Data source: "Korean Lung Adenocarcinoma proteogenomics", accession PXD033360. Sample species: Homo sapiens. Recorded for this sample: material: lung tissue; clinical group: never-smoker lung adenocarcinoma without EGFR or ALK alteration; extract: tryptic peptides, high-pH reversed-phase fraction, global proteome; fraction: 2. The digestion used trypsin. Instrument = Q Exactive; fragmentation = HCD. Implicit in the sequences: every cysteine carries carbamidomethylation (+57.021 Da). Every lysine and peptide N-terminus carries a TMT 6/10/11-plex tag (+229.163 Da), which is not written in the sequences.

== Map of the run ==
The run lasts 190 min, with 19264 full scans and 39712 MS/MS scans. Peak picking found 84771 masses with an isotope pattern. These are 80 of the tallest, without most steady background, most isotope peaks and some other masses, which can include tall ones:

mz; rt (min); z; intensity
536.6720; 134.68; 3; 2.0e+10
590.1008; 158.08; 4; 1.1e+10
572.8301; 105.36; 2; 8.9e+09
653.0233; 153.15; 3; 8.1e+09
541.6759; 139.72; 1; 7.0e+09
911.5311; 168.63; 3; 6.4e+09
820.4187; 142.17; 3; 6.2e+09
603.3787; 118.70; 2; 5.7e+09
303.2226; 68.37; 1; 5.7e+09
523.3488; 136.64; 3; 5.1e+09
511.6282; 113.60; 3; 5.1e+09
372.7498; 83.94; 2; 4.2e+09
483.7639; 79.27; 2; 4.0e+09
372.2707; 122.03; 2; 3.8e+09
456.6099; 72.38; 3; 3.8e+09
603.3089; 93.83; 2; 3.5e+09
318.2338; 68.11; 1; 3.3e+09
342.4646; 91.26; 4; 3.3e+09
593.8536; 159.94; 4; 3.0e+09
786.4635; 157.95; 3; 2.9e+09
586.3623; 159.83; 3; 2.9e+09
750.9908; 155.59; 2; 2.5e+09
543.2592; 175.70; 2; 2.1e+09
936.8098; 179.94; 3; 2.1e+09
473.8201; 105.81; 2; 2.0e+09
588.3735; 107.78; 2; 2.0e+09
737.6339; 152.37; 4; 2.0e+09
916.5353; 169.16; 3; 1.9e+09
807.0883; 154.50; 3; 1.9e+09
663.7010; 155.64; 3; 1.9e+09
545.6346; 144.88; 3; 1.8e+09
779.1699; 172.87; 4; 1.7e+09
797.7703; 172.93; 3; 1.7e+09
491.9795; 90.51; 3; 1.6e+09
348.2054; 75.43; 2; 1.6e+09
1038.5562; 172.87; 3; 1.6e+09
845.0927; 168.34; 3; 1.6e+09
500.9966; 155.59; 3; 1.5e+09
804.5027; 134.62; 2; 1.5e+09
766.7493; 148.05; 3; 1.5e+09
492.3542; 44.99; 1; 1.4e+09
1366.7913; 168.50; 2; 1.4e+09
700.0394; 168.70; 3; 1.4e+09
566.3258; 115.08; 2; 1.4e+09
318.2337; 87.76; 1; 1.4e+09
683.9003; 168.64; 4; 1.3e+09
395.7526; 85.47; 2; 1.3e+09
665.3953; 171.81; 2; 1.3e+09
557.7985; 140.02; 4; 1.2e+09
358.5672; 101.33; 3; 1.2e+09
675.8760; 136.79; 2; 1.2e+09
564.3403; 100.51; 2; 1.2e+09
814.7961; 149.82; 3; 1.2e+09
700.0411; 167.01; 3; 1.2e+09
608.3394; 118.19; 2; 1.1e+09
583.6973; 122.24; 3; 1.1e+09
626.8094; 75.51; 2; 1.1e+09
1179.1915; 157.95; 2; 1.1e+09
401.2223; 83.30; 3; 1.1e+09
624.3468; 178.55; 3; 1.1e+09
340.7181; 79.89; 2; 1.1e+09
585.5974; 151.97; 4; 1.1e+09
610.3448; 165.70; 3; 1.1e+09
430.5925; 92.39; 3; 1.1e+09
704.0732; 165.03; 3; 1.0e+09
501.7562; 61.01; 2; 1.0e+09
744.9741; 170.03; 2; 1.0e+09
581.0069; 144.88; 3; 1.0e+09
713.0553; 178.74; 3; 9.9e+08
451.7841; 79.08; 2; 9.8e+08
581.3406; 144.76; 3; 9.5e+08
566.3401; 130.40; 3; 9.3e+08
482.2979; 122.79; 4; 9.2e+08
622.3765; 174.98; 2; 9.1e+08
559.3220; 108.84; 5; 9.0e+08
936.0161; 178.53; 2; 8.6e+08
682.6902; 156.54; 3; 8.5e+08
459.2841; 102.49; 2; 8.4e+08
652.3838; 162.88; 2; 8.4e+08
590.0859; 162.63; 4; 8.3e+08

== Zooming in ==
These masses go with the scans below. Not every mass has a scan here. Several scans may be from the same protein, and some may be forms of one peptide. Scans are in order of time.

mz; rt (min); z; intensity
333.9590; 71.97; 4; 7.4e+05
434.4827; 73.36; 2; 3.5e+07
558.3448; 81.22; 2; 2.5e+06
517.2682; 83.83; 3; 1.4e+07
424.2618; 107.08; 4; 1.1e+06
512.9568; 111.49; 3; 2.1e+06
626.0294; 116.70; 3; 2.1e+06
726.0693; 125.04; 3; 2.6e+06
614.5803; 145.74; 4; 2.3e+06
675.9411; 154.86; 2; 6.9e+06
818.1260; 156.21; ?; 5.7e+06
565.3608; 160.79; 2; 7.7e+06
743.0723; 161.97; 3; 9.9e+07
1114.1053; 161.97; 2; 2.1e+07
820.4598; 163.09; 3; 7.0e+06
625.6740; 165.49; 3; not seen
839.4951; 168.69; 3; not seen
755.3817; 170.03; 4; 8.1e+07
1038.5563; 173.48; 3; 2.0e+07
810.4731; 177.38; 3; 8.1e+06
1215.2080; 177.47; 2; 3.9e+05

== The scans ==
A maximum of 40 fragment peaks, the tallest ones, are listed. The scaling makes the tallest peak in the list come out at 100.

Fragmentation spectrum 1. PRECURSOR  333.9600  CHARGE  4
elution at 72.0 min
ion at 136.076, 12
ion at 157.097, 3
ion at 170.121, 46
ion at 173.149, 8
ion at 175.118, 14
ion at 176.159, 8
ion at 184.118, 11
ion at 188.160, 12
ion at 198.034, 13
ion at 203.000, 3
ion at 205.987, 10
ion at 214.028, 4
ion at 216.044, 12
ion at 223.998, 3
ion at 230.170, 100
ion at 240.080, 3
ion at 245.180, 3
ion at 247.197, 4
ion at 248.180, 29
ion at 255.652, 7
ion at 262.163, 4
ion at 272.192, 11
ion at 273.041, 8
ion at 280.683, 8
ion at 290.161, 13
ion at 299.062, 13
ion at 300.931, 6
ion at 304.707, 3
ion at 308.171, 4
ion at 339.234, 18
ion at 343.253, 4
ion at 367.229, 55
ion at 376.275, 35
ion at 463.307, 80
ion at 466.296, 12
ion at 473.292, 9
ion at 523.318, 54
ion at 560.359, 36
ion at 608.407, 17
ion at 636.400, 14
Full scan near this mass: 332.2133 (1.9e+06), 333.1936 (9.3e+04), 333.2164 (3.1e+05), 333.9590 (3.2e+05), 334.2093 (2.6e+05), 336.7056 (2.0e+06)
Call: HVGIHPSK, probability 99%
Source protein: Ribosomal protein uL24-like (RPL26L1, Q9UNX3) (or a close relative)
Peak labels:
int. VG	157.10
b1^2+	184.12
whole tag	230.17
b3^2+	262.16
y3^2+	280.68
int. GIH	308.17
a1	339.23
b1	367.23
y1	376.28
y2	463.31
b2	466.30
b3	523.32
y3	560.36
a4	608.41
b4	636.40

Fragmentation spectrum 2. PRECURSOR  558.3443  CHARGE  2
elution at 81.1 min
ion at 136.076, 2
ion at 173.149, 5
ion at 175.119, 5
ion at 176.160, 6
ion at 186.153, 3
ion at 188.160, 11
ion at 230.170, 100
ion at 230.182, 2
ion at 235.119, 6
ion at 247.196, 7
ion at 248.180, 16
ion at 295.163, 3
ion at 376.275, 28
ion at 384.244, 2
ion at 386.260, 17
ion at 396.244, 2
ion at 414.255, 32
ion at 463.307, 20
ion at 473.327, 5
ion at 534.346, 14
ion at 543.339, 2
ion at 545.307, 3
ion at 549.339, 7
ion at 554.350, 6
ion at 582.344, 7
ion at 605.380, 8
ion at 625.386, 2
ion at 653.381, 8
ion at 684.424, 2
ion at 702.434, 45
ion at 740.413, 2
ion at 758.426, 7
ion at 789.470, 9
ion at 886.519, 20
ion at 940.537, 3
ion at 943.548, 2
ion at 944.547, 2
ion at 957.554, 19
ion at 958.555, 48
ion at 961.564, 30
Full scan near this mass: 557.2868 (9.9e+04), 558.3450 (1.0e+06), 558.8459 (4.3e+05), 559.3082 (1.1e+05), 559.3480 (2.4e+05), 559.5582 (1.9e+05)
Call: PSPAASK, probability 99%
Source protein: Thioredoxin-dependent peroxide reductase, mitochondrial (PRDX3, P30048)
Peak labels:
whole tag	230.17
y1	376.28
a2	386.26
b2-H2O	396.24
b2	414.26
y2	463.31
y3	534.35
p-H2O^2+	549.34
a4	554.35
b4	582.34
y4	605.38
a5	625.39
b5	653.38
y5-H2O	684.42
y5	702.43
b6	740.41
y6	789.47

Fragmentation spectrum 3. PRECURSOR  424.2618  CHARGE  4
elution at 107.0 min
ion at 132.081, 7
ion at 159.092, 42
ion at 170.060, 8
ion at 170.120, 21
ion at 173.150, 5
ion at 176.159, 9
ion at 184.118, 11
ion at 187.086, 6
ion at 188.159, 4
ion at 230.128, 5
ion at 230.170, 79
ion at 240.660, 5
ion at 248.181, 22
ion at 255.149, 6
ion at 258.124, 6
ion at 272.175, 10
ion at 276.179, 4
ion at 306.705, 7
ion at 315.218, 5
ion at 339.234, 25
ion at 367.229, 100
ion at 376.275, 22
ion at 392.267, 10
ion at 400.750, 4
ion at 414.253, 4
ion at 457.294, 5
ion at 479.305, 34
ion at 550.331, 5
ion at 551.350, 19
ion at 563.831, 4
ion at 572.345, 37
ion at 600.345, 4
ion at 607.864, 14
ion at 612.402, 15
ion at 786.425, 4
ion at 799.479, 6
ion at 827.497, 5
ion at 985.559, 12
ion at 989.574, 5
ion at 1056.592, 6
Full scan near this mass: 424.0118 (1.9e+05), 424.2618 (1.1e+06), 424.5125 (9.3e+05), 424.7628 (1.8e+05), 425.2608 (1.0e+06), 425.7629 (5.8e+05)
Call: HLAWINTPRK, probability 99%
Source protein: Thioredoxin-dependent peroxide reductase, mitochondrial (PRDX3, P30048) (or a close relative)
Peak labels:
immonium W	159.09
b1^2+	184.12
int. AW-CO	230.13
whole tag	230.17
b2^2+	240.66
int. AW	258.12
b3^2+	276.18
y3-NH3^2+	306.71
y3^2+	315.22
a1	339.23
b1	367.23
y1	376.28
y5-NH3^2+	414.25
y6^2+	479.31
b3	551.35
y7-NH3^2+	563.83
y7^2+	572.35
y8^2+	607.86
y3-NH3	612.40
y5-NH3	827.50

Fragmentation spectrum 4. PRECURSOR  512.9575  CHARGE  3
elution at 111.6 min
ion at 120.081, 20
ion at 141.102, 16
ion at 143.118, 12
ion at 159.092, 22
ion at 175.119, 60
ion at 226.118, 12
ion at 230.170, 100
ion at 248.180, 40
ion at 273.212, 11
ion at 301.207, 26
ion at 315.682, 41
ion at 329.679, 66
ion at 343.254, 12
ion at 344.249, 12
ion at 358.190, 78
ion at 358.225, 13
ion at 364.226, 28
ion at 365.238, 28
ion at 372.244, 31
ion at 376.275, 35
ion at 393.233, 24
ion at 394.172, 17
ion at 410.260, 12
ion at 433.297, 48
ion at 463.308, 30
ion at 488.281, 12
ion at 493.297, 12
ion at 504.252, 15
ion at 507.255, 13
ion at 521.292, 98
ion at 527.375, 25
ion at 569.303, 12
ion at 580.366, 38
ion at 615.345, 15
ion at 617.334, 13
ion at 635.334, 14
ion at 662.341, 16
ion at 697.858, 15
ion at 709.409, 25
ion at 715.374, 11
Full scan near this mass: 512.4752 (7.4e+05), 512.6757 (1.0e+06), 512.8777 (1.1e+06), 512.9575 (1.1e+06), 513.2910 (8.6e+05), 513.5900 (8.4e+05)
Call: YQHGLEFGK, probability 99%
Source protein: N-alpha-acetyltransferase 25, NatB auxiliary subunit (NAA25, Q14CX7)
Peak labels:
immonium F	120.08
whole tag	230.17
b3^2+	329.68
b4^2+	358.19
a1	365.24
y1	376.28
b1	393.23
y2	433.30
a2	493.30
b2	521.29
y3	580.37
y4	709.41
b4	715.37

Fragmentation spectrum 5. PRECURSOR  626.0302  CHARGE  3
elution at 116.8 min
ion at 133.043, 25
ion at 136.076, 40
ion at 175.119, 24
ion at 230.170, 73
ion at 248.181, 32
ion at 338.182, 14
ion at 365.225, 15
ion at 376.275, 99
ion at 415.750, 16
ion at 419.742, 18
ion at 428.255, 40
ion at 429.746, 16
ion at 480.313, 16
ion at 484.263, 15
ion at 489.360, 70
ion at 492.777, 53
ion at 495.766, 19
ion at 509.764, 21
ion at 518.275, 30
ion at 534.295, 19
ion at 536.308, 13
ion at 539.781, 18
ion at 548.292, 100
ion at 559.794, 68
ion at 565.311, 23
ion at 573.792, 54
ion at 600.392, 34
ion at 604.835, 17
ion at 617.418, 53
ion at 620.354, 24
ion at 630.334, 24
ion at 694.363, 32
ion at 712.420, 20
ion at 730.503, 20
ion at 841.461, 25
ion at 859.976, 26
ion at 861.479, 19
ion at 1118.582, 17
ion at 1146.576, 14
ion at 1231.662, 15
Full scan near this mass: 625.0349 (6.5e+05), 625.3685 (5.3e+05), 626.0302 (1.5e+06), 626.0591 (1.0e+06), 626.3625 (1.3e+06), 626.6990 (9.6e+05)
Call: LRTEECQLQLK, probability 99%
Source protein: Protein phosphatase 1 regulatory subunit 21 (PPP1R21, Q6ZMI0)
Peak labels:
immonium C(cam)	133.04
whole tag	230.17
b4^2+	365.23
y1	376.28
b5^2+	429.75
y2	489.36
b6^2+	509.76
y7-H2O^2+	565.31
b7^2+	573.79
y3	617.42
p-NH3^3+	620.35
b8^2+	630.33
b9^2+	694.36
b4-NH3	712.42
y4	730.50
b5-NH3	841.46
a7	1118.58
b7	1146.58

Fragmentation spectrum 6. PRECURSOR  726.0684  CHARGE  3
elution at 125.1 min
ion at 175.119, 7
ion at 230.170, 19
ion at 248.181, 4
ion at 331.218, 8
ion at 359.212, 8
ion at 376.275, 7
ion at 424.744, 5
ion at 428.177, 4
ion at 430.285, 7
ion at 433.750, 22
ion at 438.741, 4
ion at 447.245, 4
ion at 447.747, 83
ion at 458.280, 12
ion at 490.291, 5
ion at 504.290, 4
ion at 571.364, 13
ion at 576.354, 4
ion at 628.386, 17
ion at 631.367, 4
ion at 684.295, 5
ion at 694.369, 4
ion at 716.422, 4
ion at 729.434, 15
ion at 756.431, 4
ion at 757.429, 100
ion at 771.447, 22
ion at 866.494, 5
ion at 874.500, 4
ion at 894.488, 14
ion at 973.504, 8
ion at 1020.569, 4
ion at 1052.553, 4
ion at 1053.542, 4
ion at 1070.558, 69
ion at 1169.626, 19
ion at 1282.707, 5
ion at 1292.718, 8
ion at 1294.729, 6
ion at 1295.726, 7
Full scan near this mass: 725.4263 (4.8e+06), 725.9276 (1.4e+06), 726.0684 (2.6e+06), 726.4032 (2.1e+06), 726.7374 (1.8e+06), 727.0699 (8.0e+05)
Call: EVLGEHIVPSDQQQIVR, probability 99%
Source protein: Probable RNA-binding protein EIF1AD (EIF1AD, Q8N9N8)
Peak labels:
y1	175.12
whole tag	230.17
a1	331.22
b1	359.21
int. PSDQ	428.18
a2	430.29
b6-H2O^2+	438.74
b6^2+	447.75
b2	458.28
b7^2+	504.29
b3	571.36
b4	628.39
int. PSDQQQ	684.30
b11-H2O^2+	694.37
a5	729.43
b5	757.43
y6	771.45
a6	866.49
b6	894.49
y8	973.50
y9-H2O	1052.55
y9	1070.56
y10	1169.63
y11	1282.71

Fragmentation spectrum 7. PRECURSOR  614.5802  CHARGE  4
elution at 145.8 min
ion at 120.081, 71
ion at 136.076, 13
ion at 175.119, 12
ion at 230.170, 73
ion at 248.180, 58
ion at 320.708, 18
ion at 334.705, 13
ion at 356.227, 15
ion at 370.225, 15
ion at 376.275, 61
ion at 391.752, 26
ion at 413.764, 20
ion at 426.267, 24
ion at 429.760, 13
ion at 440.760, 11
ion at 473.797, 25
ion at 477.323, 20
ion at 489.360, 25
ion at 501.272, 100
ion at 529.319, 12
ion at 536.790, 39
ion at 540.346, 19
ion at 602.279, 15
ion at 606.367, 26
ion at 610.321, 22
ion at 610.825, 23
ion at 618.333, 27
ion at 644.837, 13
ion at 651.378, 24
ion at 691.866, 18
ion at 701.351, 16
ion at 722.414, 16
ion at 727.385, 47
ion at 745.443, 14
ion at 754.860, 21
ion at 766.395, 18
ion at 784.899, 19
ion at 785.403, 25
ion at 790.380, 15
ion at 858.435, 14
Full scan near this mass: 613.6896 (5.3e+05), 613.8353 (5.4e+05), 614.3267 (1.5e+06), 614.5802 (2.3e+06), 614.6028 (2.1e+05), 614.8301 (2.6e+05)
Call: RGPQAFDAFCEALRETK selected as M+1, probability 99%
Source protein: Caspase-2 (CASP2, P42575)
Peak labels:
immonium F	120.08
whole tag	230.17
b4^2+	334.71
b5^2+	370.23
y1	376.28
b2-NH3	426.27
y6^2+	473.80
y2	477.32
b7^2+	501.27
y7-H2O^2+	529.32
b8^2+	536.79
b3	540.35
y3	606.37
b9^2+	610.32
b9^2+ M+1	610.83
y8^2+	618.33
b4-NH3	651.38
y9^2+	691.87
b5-NH3	722.41
y10^2+	727.39
y4-NH3	745.44
b11^2+	754.86
y11^2+	784.90
y11^2+ M+1	785.40
b12^2+	790.38
y12^2+	858.44

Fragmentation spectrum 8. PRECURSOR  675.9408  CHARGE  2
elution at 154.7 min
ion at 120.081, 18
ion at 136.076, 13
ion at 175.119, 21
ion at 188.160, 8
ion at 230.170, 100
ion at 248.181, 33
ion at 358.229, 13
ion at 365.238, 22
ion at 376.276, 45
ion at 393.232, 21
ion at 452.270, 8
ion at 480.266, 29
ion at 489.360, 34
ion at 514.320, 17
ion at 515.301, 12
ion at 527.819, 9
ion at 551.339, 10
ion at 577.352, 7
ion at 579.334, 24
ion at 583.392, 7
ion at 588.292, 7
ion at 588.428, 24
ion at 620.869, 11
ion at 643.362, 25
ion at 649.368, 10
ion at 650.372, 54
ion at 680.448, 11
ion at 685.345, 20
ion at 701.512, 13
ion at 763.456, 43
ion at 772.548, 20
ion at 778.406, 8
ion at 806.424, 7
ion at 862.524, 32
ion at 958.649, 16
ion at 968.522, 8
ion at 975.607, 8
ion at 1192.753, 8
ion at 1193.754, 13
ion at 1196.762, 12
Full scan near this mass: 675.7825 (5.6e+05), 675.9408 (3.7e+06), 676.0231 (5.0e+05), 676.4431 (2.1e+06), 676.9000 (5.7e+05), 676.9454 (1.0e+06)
Call: YSVALVLK, probability 99%
Source protein: COMM domain-containing protein 5 (COMMD5, Q9GZQ3)
Peak labels:
immonium Y	136.08
whole tag	230.17
a1	365.24
y1	376.28
b1	393.23
a2	452.27
b2	480.27
y2	489.36
a3	551.34
b3	579.33
y3	588.43
b4	650.37
y4	701.51
b5	763.46
y5	772.55
b6	862.52
y7	958.65
b7	975.61

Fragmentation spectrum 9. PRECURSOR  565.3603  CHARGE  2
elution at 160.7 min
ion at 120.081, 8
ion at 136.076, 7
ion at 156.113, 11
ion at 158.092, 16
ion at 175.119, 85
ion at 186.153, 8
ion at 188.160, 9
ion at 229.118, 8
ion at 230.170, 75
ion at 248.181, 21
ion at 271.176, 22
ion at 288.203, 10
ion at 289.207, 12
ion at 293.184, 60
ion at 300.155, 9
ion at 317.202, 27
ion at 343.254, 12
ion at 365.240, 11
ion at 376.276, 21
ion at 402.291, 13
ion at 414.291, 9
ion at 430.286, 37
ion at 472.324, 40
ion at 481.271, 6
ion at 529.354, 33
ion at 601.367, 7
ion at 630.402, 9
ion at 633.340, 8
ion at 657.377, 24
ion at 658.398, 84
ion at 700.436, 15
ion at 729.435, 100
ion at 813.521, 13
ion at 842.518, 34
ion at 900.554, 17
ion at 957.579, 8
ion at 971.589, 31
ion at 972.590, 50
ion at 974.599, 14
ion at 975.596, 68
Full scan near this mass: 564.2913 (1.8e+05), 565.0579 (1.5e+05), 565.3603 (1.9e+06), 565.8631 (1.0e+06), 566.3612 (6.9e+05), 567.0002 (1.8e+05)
Call: SIVEALLR, probability 99%
Source protein: Mesoderm-specific transcript homolog protein (MEST, Q5EB52)
Peak labels:
y1-NH3	158.09
y1	175.12
int. VE	229.12
whole tag	230.17
y2-NH3	271.18
y2	288.20
a1	289.21
int. VEA	300.16
b1	317.20
a2	402.29
b2	430.29
y4	472.32
b3	529.35
y5	601.37
a4	630.40
b4	658.40
y6	700.44
b5	729.44
y7	813.52
b6	842.52

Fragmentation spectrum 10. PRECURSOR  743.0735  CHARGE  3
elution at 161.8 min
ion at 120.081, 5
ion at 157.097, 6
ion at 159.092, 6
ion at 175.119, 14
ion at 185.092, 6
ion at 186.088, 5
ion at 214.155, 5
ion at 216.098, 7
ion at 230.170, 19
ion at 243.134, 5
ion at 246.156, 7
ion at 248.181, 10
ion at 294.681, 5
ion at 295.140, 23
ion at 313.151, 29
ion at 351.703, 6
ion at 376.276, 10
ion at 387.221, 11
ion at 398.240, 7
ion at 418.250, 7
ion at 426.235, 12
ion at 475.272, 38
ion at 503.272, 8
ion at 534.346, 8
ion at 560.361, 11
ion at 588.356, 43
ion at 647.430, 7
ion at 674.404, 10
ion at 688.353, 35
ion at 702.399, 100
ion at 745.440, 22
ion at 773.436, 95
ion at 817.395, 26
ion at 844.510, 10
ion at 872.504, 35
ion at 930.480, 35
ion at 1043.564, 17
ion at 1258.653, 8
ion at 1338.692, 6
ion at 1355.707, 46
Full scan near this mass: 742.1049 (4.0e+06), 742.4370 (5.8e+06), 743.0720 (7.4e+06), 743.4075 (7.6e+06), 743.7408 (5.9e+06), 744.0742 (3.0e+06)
Call: STGLNAVPSQILEGQWAAR, probability 99%
Source protein: Integrin alpha-V (ITGAV, P06756)
Peak labels:
int. PS-CO	157.10
immonium W	159.09
y1	175.12
int. PS	185.09
int. NA	186.09
int. SQ	216.10
whole tag	230.17
int. LE	243.13
y2	246.16
int. PSQ-H2O	295.14
int. PSQ	313.15
int. LNAV	398.24
b2	418.25
int. PSQI	426.24
b3	475.27
y4	503.27
a4	560.36
b4	588.36
a5	674.40
y6	688.35
b5	702.40
a6	745.44
b6	773.44
y7	817.40
a7	844.51
b7	872.50
y8	930.48
y9	1043.56
y11	1258.65
y12-NH3	1338.69
y12	1355.71

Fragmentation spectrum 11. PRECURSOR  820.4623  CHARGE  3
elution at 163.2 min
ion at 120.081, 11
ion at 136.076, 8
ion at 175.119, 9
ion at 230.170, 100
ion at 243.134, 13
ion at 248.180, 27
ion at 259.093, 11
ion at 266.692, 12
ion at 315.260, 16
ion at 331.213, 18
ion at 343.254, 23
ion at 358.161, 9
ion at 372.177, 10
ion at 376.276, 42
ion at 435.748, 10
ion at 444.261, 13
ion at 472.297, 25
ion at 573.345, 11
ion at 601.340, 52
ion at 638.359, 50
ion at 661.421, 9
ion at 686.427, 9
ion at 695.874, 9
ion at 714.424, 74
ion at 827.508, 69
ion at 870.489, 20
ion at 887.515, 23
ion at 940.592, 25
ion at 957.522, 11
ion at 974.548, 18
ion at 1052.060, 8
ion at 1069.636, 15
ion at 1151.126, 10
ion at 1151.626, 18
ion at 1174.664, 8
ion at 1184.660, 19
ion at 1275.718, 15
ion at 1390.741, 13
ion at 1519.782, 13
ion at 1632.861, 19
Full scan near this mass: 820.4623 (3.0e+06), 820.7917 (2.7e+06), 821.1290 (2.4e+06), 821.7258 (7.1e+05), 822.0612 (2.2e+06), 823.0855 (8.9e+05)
Call: LEELILEDTSLSPEERK, probability 99%
Source protein: N-alpha-acetyltransferase 25, NatB auxiliary subunit (NAA25, Q14CX7)
Peak labels:
whole tag	230.17
int. EL	243.13
int. EE	259.09
y2^2+	266.69
a1	315.26
y3^2+	331.21
b1	343.25
int. LED	358.16
int. EEL	372.18
y1	376.28
y5-NH3^2+	435.75
y5^2+	444.26
b2	472.30
a3	573.35
b3	601.34
y9^2+	638.36
y3	661.42
a4	686.43
y10^2+	695.87
b4	714.42
b5	827.51
y5-NH3	870.49
y5	887.52
b6	940.59
y6-NH3	957.52
y6	974.55
b7	1069.64
y8	1174.66
b8	1184.66
y9	1275.72
y10	1390.74
y11	1519.78
y12	1632.86

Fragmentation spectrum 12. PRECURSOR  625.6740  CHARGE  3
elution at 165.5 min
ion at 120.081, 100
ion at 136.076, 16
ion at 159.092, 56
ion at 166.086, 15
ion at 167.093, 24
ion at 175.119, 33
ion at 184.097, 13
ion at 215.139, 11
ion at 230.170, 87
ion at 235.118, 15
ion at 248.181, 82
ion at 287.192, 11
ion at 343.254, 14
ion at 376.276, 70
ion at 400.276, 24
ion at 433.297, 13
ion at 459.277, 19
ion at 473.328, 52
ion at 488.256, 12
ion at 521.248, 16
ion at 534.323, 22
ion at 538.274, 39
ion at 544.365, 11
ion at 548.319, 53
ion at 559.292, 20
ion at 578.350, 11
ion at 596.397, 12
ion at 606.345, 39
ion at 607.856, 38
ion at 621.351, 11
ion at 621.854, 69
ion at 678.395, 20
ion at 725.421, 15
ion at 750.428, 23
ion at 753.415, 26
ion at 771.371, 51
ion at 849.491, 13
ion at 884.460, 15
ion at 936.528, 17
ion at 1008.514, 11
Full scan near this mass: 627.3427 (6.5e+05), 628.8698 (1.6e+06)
Call: AGTFFWSVVIPHER, probability 99%
Source protein: Autotaxin (ENPP2, Q13822)
Peak labels:
immonium F	120.08
immonium W	159.09
y1	175.12
whole tag	230.17
b3	459.28
y4-NH3	521.25
y4	538.27
a4	578.35
b4	606.35
a5	725.42
y6	750.43
b5	753.42
y7	849.49
y8	936.53
b7-H2O	1008.51

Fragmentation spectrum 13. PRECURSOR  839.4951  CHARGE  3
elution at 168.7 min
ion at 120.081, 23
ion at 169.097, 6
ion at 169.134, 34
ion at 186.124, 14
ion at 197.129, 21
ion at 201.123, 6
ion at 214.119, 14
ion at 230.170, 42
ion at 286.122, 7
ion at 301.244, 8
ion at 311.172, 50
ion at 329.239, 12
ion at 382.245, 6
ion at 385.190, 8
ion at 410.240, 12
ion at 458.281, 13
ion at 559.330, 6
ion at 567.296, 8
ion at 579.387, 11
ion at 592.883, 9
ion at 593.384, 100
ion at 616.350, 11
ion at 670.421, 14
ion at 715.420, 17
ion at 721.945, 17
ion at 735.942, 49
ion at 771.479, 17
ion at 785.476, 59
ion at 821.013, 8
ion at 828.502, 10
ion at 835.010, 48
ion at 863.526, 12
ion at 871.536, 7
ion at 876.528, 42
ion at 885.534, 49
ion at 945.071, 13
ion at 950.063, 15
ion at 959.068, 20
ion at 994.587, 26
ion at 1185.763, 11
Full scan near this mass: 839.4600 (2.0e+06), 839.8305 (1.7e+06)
Call: VETGVLKPGMVVTFAPVNVT, probability 90%
Source protein: Elongation factor 1-alpha 1 (EEF1A1, P68104) (or a close relative)
Peak labels:
immonium F	120.08
int. AP	169.10
int. PV-CO	169.13
int. VN-CO	186.12
int. PV	197.13
y2-H2O	201.12
int. VN	214.12
whole tag	230.17
int. PGM	286.12
a1	301.24
int. PVN	311.17
b1	329.24
int. PGMV	385.19
int. PVNV	410.24
b2	458.28
b3	559.33
b7^2+	593.38
b4	616.35
b9^2+	670.42
b5	715.42
b10^2+	735.94
b11^2+	785.48
b6	828.50
b12^2+	835.01
b13-H2O^2+	876.53
b13^2+	885.53
b14-H2O^2+	950.06
b14^2+	959.07
b15^2+	994.59
b7	1185.76

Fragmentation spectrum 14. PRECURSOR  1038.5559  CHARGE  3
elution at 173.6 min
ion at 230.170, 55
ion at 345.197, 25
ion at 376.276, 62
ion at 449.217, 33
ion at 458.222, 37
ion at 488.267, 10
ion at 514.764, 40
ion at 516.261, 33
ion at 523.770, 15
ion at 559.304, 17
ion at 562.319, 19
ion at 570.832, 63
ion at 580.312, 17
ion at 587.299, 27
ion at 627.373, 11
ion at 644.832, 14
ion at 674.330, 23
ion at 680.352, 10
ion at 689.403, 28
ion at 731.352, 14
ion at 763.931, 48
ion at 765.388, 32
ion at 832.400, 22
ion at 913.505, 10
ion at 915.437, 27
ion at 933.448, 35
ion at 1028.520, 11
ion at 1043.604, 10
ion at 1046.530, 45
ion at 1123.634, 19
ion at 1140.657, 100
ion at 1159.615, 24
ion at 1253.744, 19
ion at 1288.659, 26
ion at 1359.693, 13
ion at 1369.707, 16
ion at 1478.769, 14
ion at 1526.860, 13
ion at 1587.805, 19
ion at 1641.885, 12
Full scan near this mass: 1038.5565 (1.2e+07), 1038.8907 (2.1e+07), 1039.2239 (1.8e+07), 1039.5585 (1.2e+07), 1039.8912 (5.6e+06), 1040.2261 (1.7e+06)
Call: DGNASGTTLLEALDCILPPTRPTDK, probability 99%
Source protein: Elongation factor 1-alpha 1 (EEF1A1, P68104) (or a close relative)
Peak labels:
whole tag	230.17
b1	345.20
y1	376.28
a3	488.27
b3	516.26
a4	559.30
y8-NH3^2+	562.32
y8^2+	570.83
b4	587.30
y9^2+	627.37
b5	674.33
y4	689.40
b6	731.35
y11^2+	763.93
b7	832.40
y14^2+	913.51
b8-H2O	915.44
b8	933.45
b9-H2O	1028.52
y7	1043.60
b9	1046.53
y8-NH3	1123.63
y8	1140.66
b10	1159.62
y9	1253.74
b11	1288.66
b12	1359.69
b24^2+	1369.71
y11	1526.86
b14	1587.81
y12	1641.89

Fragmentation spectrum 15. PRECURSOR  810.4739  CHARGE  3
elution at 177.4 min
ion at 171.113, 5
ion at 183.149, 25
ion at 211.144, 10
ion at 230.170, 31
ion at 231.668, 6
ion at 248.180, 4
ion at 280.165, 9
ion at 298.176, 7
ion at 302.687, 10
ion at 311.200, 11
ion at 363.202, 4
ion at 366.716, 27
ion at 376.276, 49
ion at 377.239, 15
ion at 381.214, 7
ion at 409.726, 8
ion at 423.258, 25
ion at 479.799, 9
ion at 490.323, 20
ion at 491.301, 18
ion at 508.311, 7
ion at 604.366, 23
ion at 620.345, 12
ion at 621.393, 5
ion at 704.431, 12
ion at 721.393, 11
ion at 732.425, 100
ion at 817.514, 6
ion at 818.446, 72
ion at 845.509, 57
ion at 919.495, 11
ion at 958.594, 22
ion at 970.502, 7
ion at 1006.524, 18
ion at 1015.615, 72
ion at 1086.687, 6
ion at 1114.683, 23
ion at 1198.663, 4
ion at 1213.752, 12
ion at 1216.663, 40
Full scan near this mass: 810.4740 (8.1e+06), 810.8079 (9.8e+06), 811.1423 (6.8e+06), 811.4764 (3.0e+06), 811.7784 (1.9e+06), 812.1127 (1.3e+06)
Call: FINQLLGVVPLSTPTEDK, probability 99%
Source protein: N-alpha-acetyltransferase 25, NatB auxiliary subunit (NAA25, Q14CX7)
Peak labels:
int. LG	171.11
int. PL-CO	183.15
int. PL	211.14
whole tag	230.17
int. PLS-H2O	280.17
int. PLS	298.18
y1	376.28
b1	377.24
y5^2+	409.73
b2	490.32
y2	491.30
b3	604.37
y3	620.35
a4	704.43
y4	721.39
b4	732.43
a5	817.51
y5	818.45
b5	845.51
y6	919.50
b6	958.59
y7	1006.52
b7	1015.62
a8	1086.69
b8	1114.68
y9-H2O	1198.66
b9	1213.75
y9	1216.66

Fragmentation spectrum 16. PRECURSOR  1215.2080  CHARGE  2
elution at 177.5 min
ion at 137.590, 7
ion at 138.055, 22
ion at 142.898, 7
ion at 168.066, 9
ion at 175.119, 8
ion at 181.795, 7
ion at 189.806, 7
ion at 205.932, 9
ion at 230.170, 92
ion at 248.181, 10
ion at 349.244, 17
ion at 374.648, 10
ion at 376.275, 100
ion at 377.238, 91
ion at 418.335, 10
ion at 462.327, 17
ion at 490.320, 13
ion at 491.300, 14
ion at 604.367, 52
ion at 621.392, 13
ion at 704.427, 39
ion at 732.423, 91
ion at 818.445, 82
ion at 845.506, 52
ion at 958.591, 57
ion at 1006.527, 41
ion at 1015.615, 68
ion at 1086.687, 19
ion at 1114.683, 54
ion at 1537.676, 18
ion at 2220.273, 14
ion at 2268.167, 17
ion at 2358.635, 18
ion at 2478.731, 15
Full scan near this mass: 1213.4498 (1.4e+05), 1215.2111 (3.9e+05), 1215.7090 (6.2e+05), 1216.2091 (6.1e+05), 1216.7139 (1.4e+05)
The same neutral mass as scan 15, at another charge and at about the same time. The peaks in common include scan 15's b5, b6, b7, b8, y1, y2, y5 and y7.
Call: FINQLLGVVPLSTPTEDK, probability 99%
Source protein: N-alpha-acetyltransferase 25, NatB auxiliary subunit (NAA25, Q14CX7)
Peak labels:
whole tag	230.17
a1	349.24
y1	376.28
b1	377.24
a2	462.33
b2	490.32
y2	491.30
b3	604.37
a4	704.43
b4	732.42
y5	818.45
b5	845.51
b6	958.59
y7	1006.53
b7	1015.62
a8	1086.69
b8	1114.68

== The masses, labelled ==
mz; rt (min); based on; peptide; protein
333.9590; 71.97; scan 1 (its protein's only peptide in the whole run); HVGIHPSK; RPL26L1 (or a close relative) (rests on one peptide)
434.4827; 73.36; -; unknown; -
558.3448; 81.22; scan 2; PSPAASK; PRDX3
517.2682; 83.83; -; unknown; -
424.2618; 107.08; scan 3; HLAWINTPRK; PRDX3 (or a close relative)
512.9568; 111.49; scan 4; YQHGLEFGK; NAA25
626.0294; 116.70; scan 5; LRTEECQLQLK; PPP1R21
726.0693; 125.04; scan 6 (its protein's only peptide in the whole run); EVLGEHIVPSDQQQIVR; EIF1AD (rests on one peptide)
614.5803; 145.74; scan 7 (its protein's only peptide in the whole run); RGPQAFDAFCEALRETK selected as M+1; CASP2 (rests on one peptide)
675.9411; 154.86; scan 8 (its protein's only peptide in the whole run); YSVALVLK; COMMD5 (rests on one peptide)
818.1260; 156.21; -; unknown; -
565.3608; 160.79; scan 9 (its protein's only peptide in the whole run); SIVEALLR; MEST (rests on one peptide)
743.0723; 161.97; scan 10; STGLNAVPSQILEGQWAAR; ITGAV
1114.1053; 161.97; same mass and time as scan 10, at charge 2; STGLNAVPSQILEGQWAAR; ITGAV
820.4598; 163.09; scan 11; LEELILEDTSLSPEERK; NAA25
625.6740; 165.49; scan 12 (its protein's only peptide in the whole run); AGTFFWSVVIPHER; ENPP2 (rests on one peptide)
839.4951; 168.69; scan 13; VETGVLKPGMVVTFAPVNVT; EEF1A1 (or a close relative)
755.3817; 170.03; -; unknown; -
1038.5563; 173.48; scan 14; DGNASGTTLLEALDCILPPTRPTDK; EEF1A1 (or a close relative)
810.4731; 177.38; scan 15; FINQLLGVVPLSTPTEDK; NAA25
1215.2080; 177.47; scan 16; FINQLLGVVPLSTPTEDK; NAA25

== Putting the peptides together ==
- Scans 2 and 3: 2 peptides of Thioredoxin-dependent peroxide reductase, mitochondrial (PRDX3, P30048). These scans cover residues 140-149 and 242-248 of its 256 residues. 1 of the peptides could also come from a close relative.
- Scans 4, 11, 15 and 16: 3 peptides of N-alpha-acetyltransferase 25, NatB auxiliary subunit (NAA25, Q14CX7). These scans cover residues 384-401, 446-454 and 920-936 of its 972 residues.
- Scans 13 and 14: 2 peptides of Elongation factor 1-alpha 1 (EEF1A1, P68104). These scans cover residues 220-244 and 267-286 of its 462 residues. Each could also come from a close relative.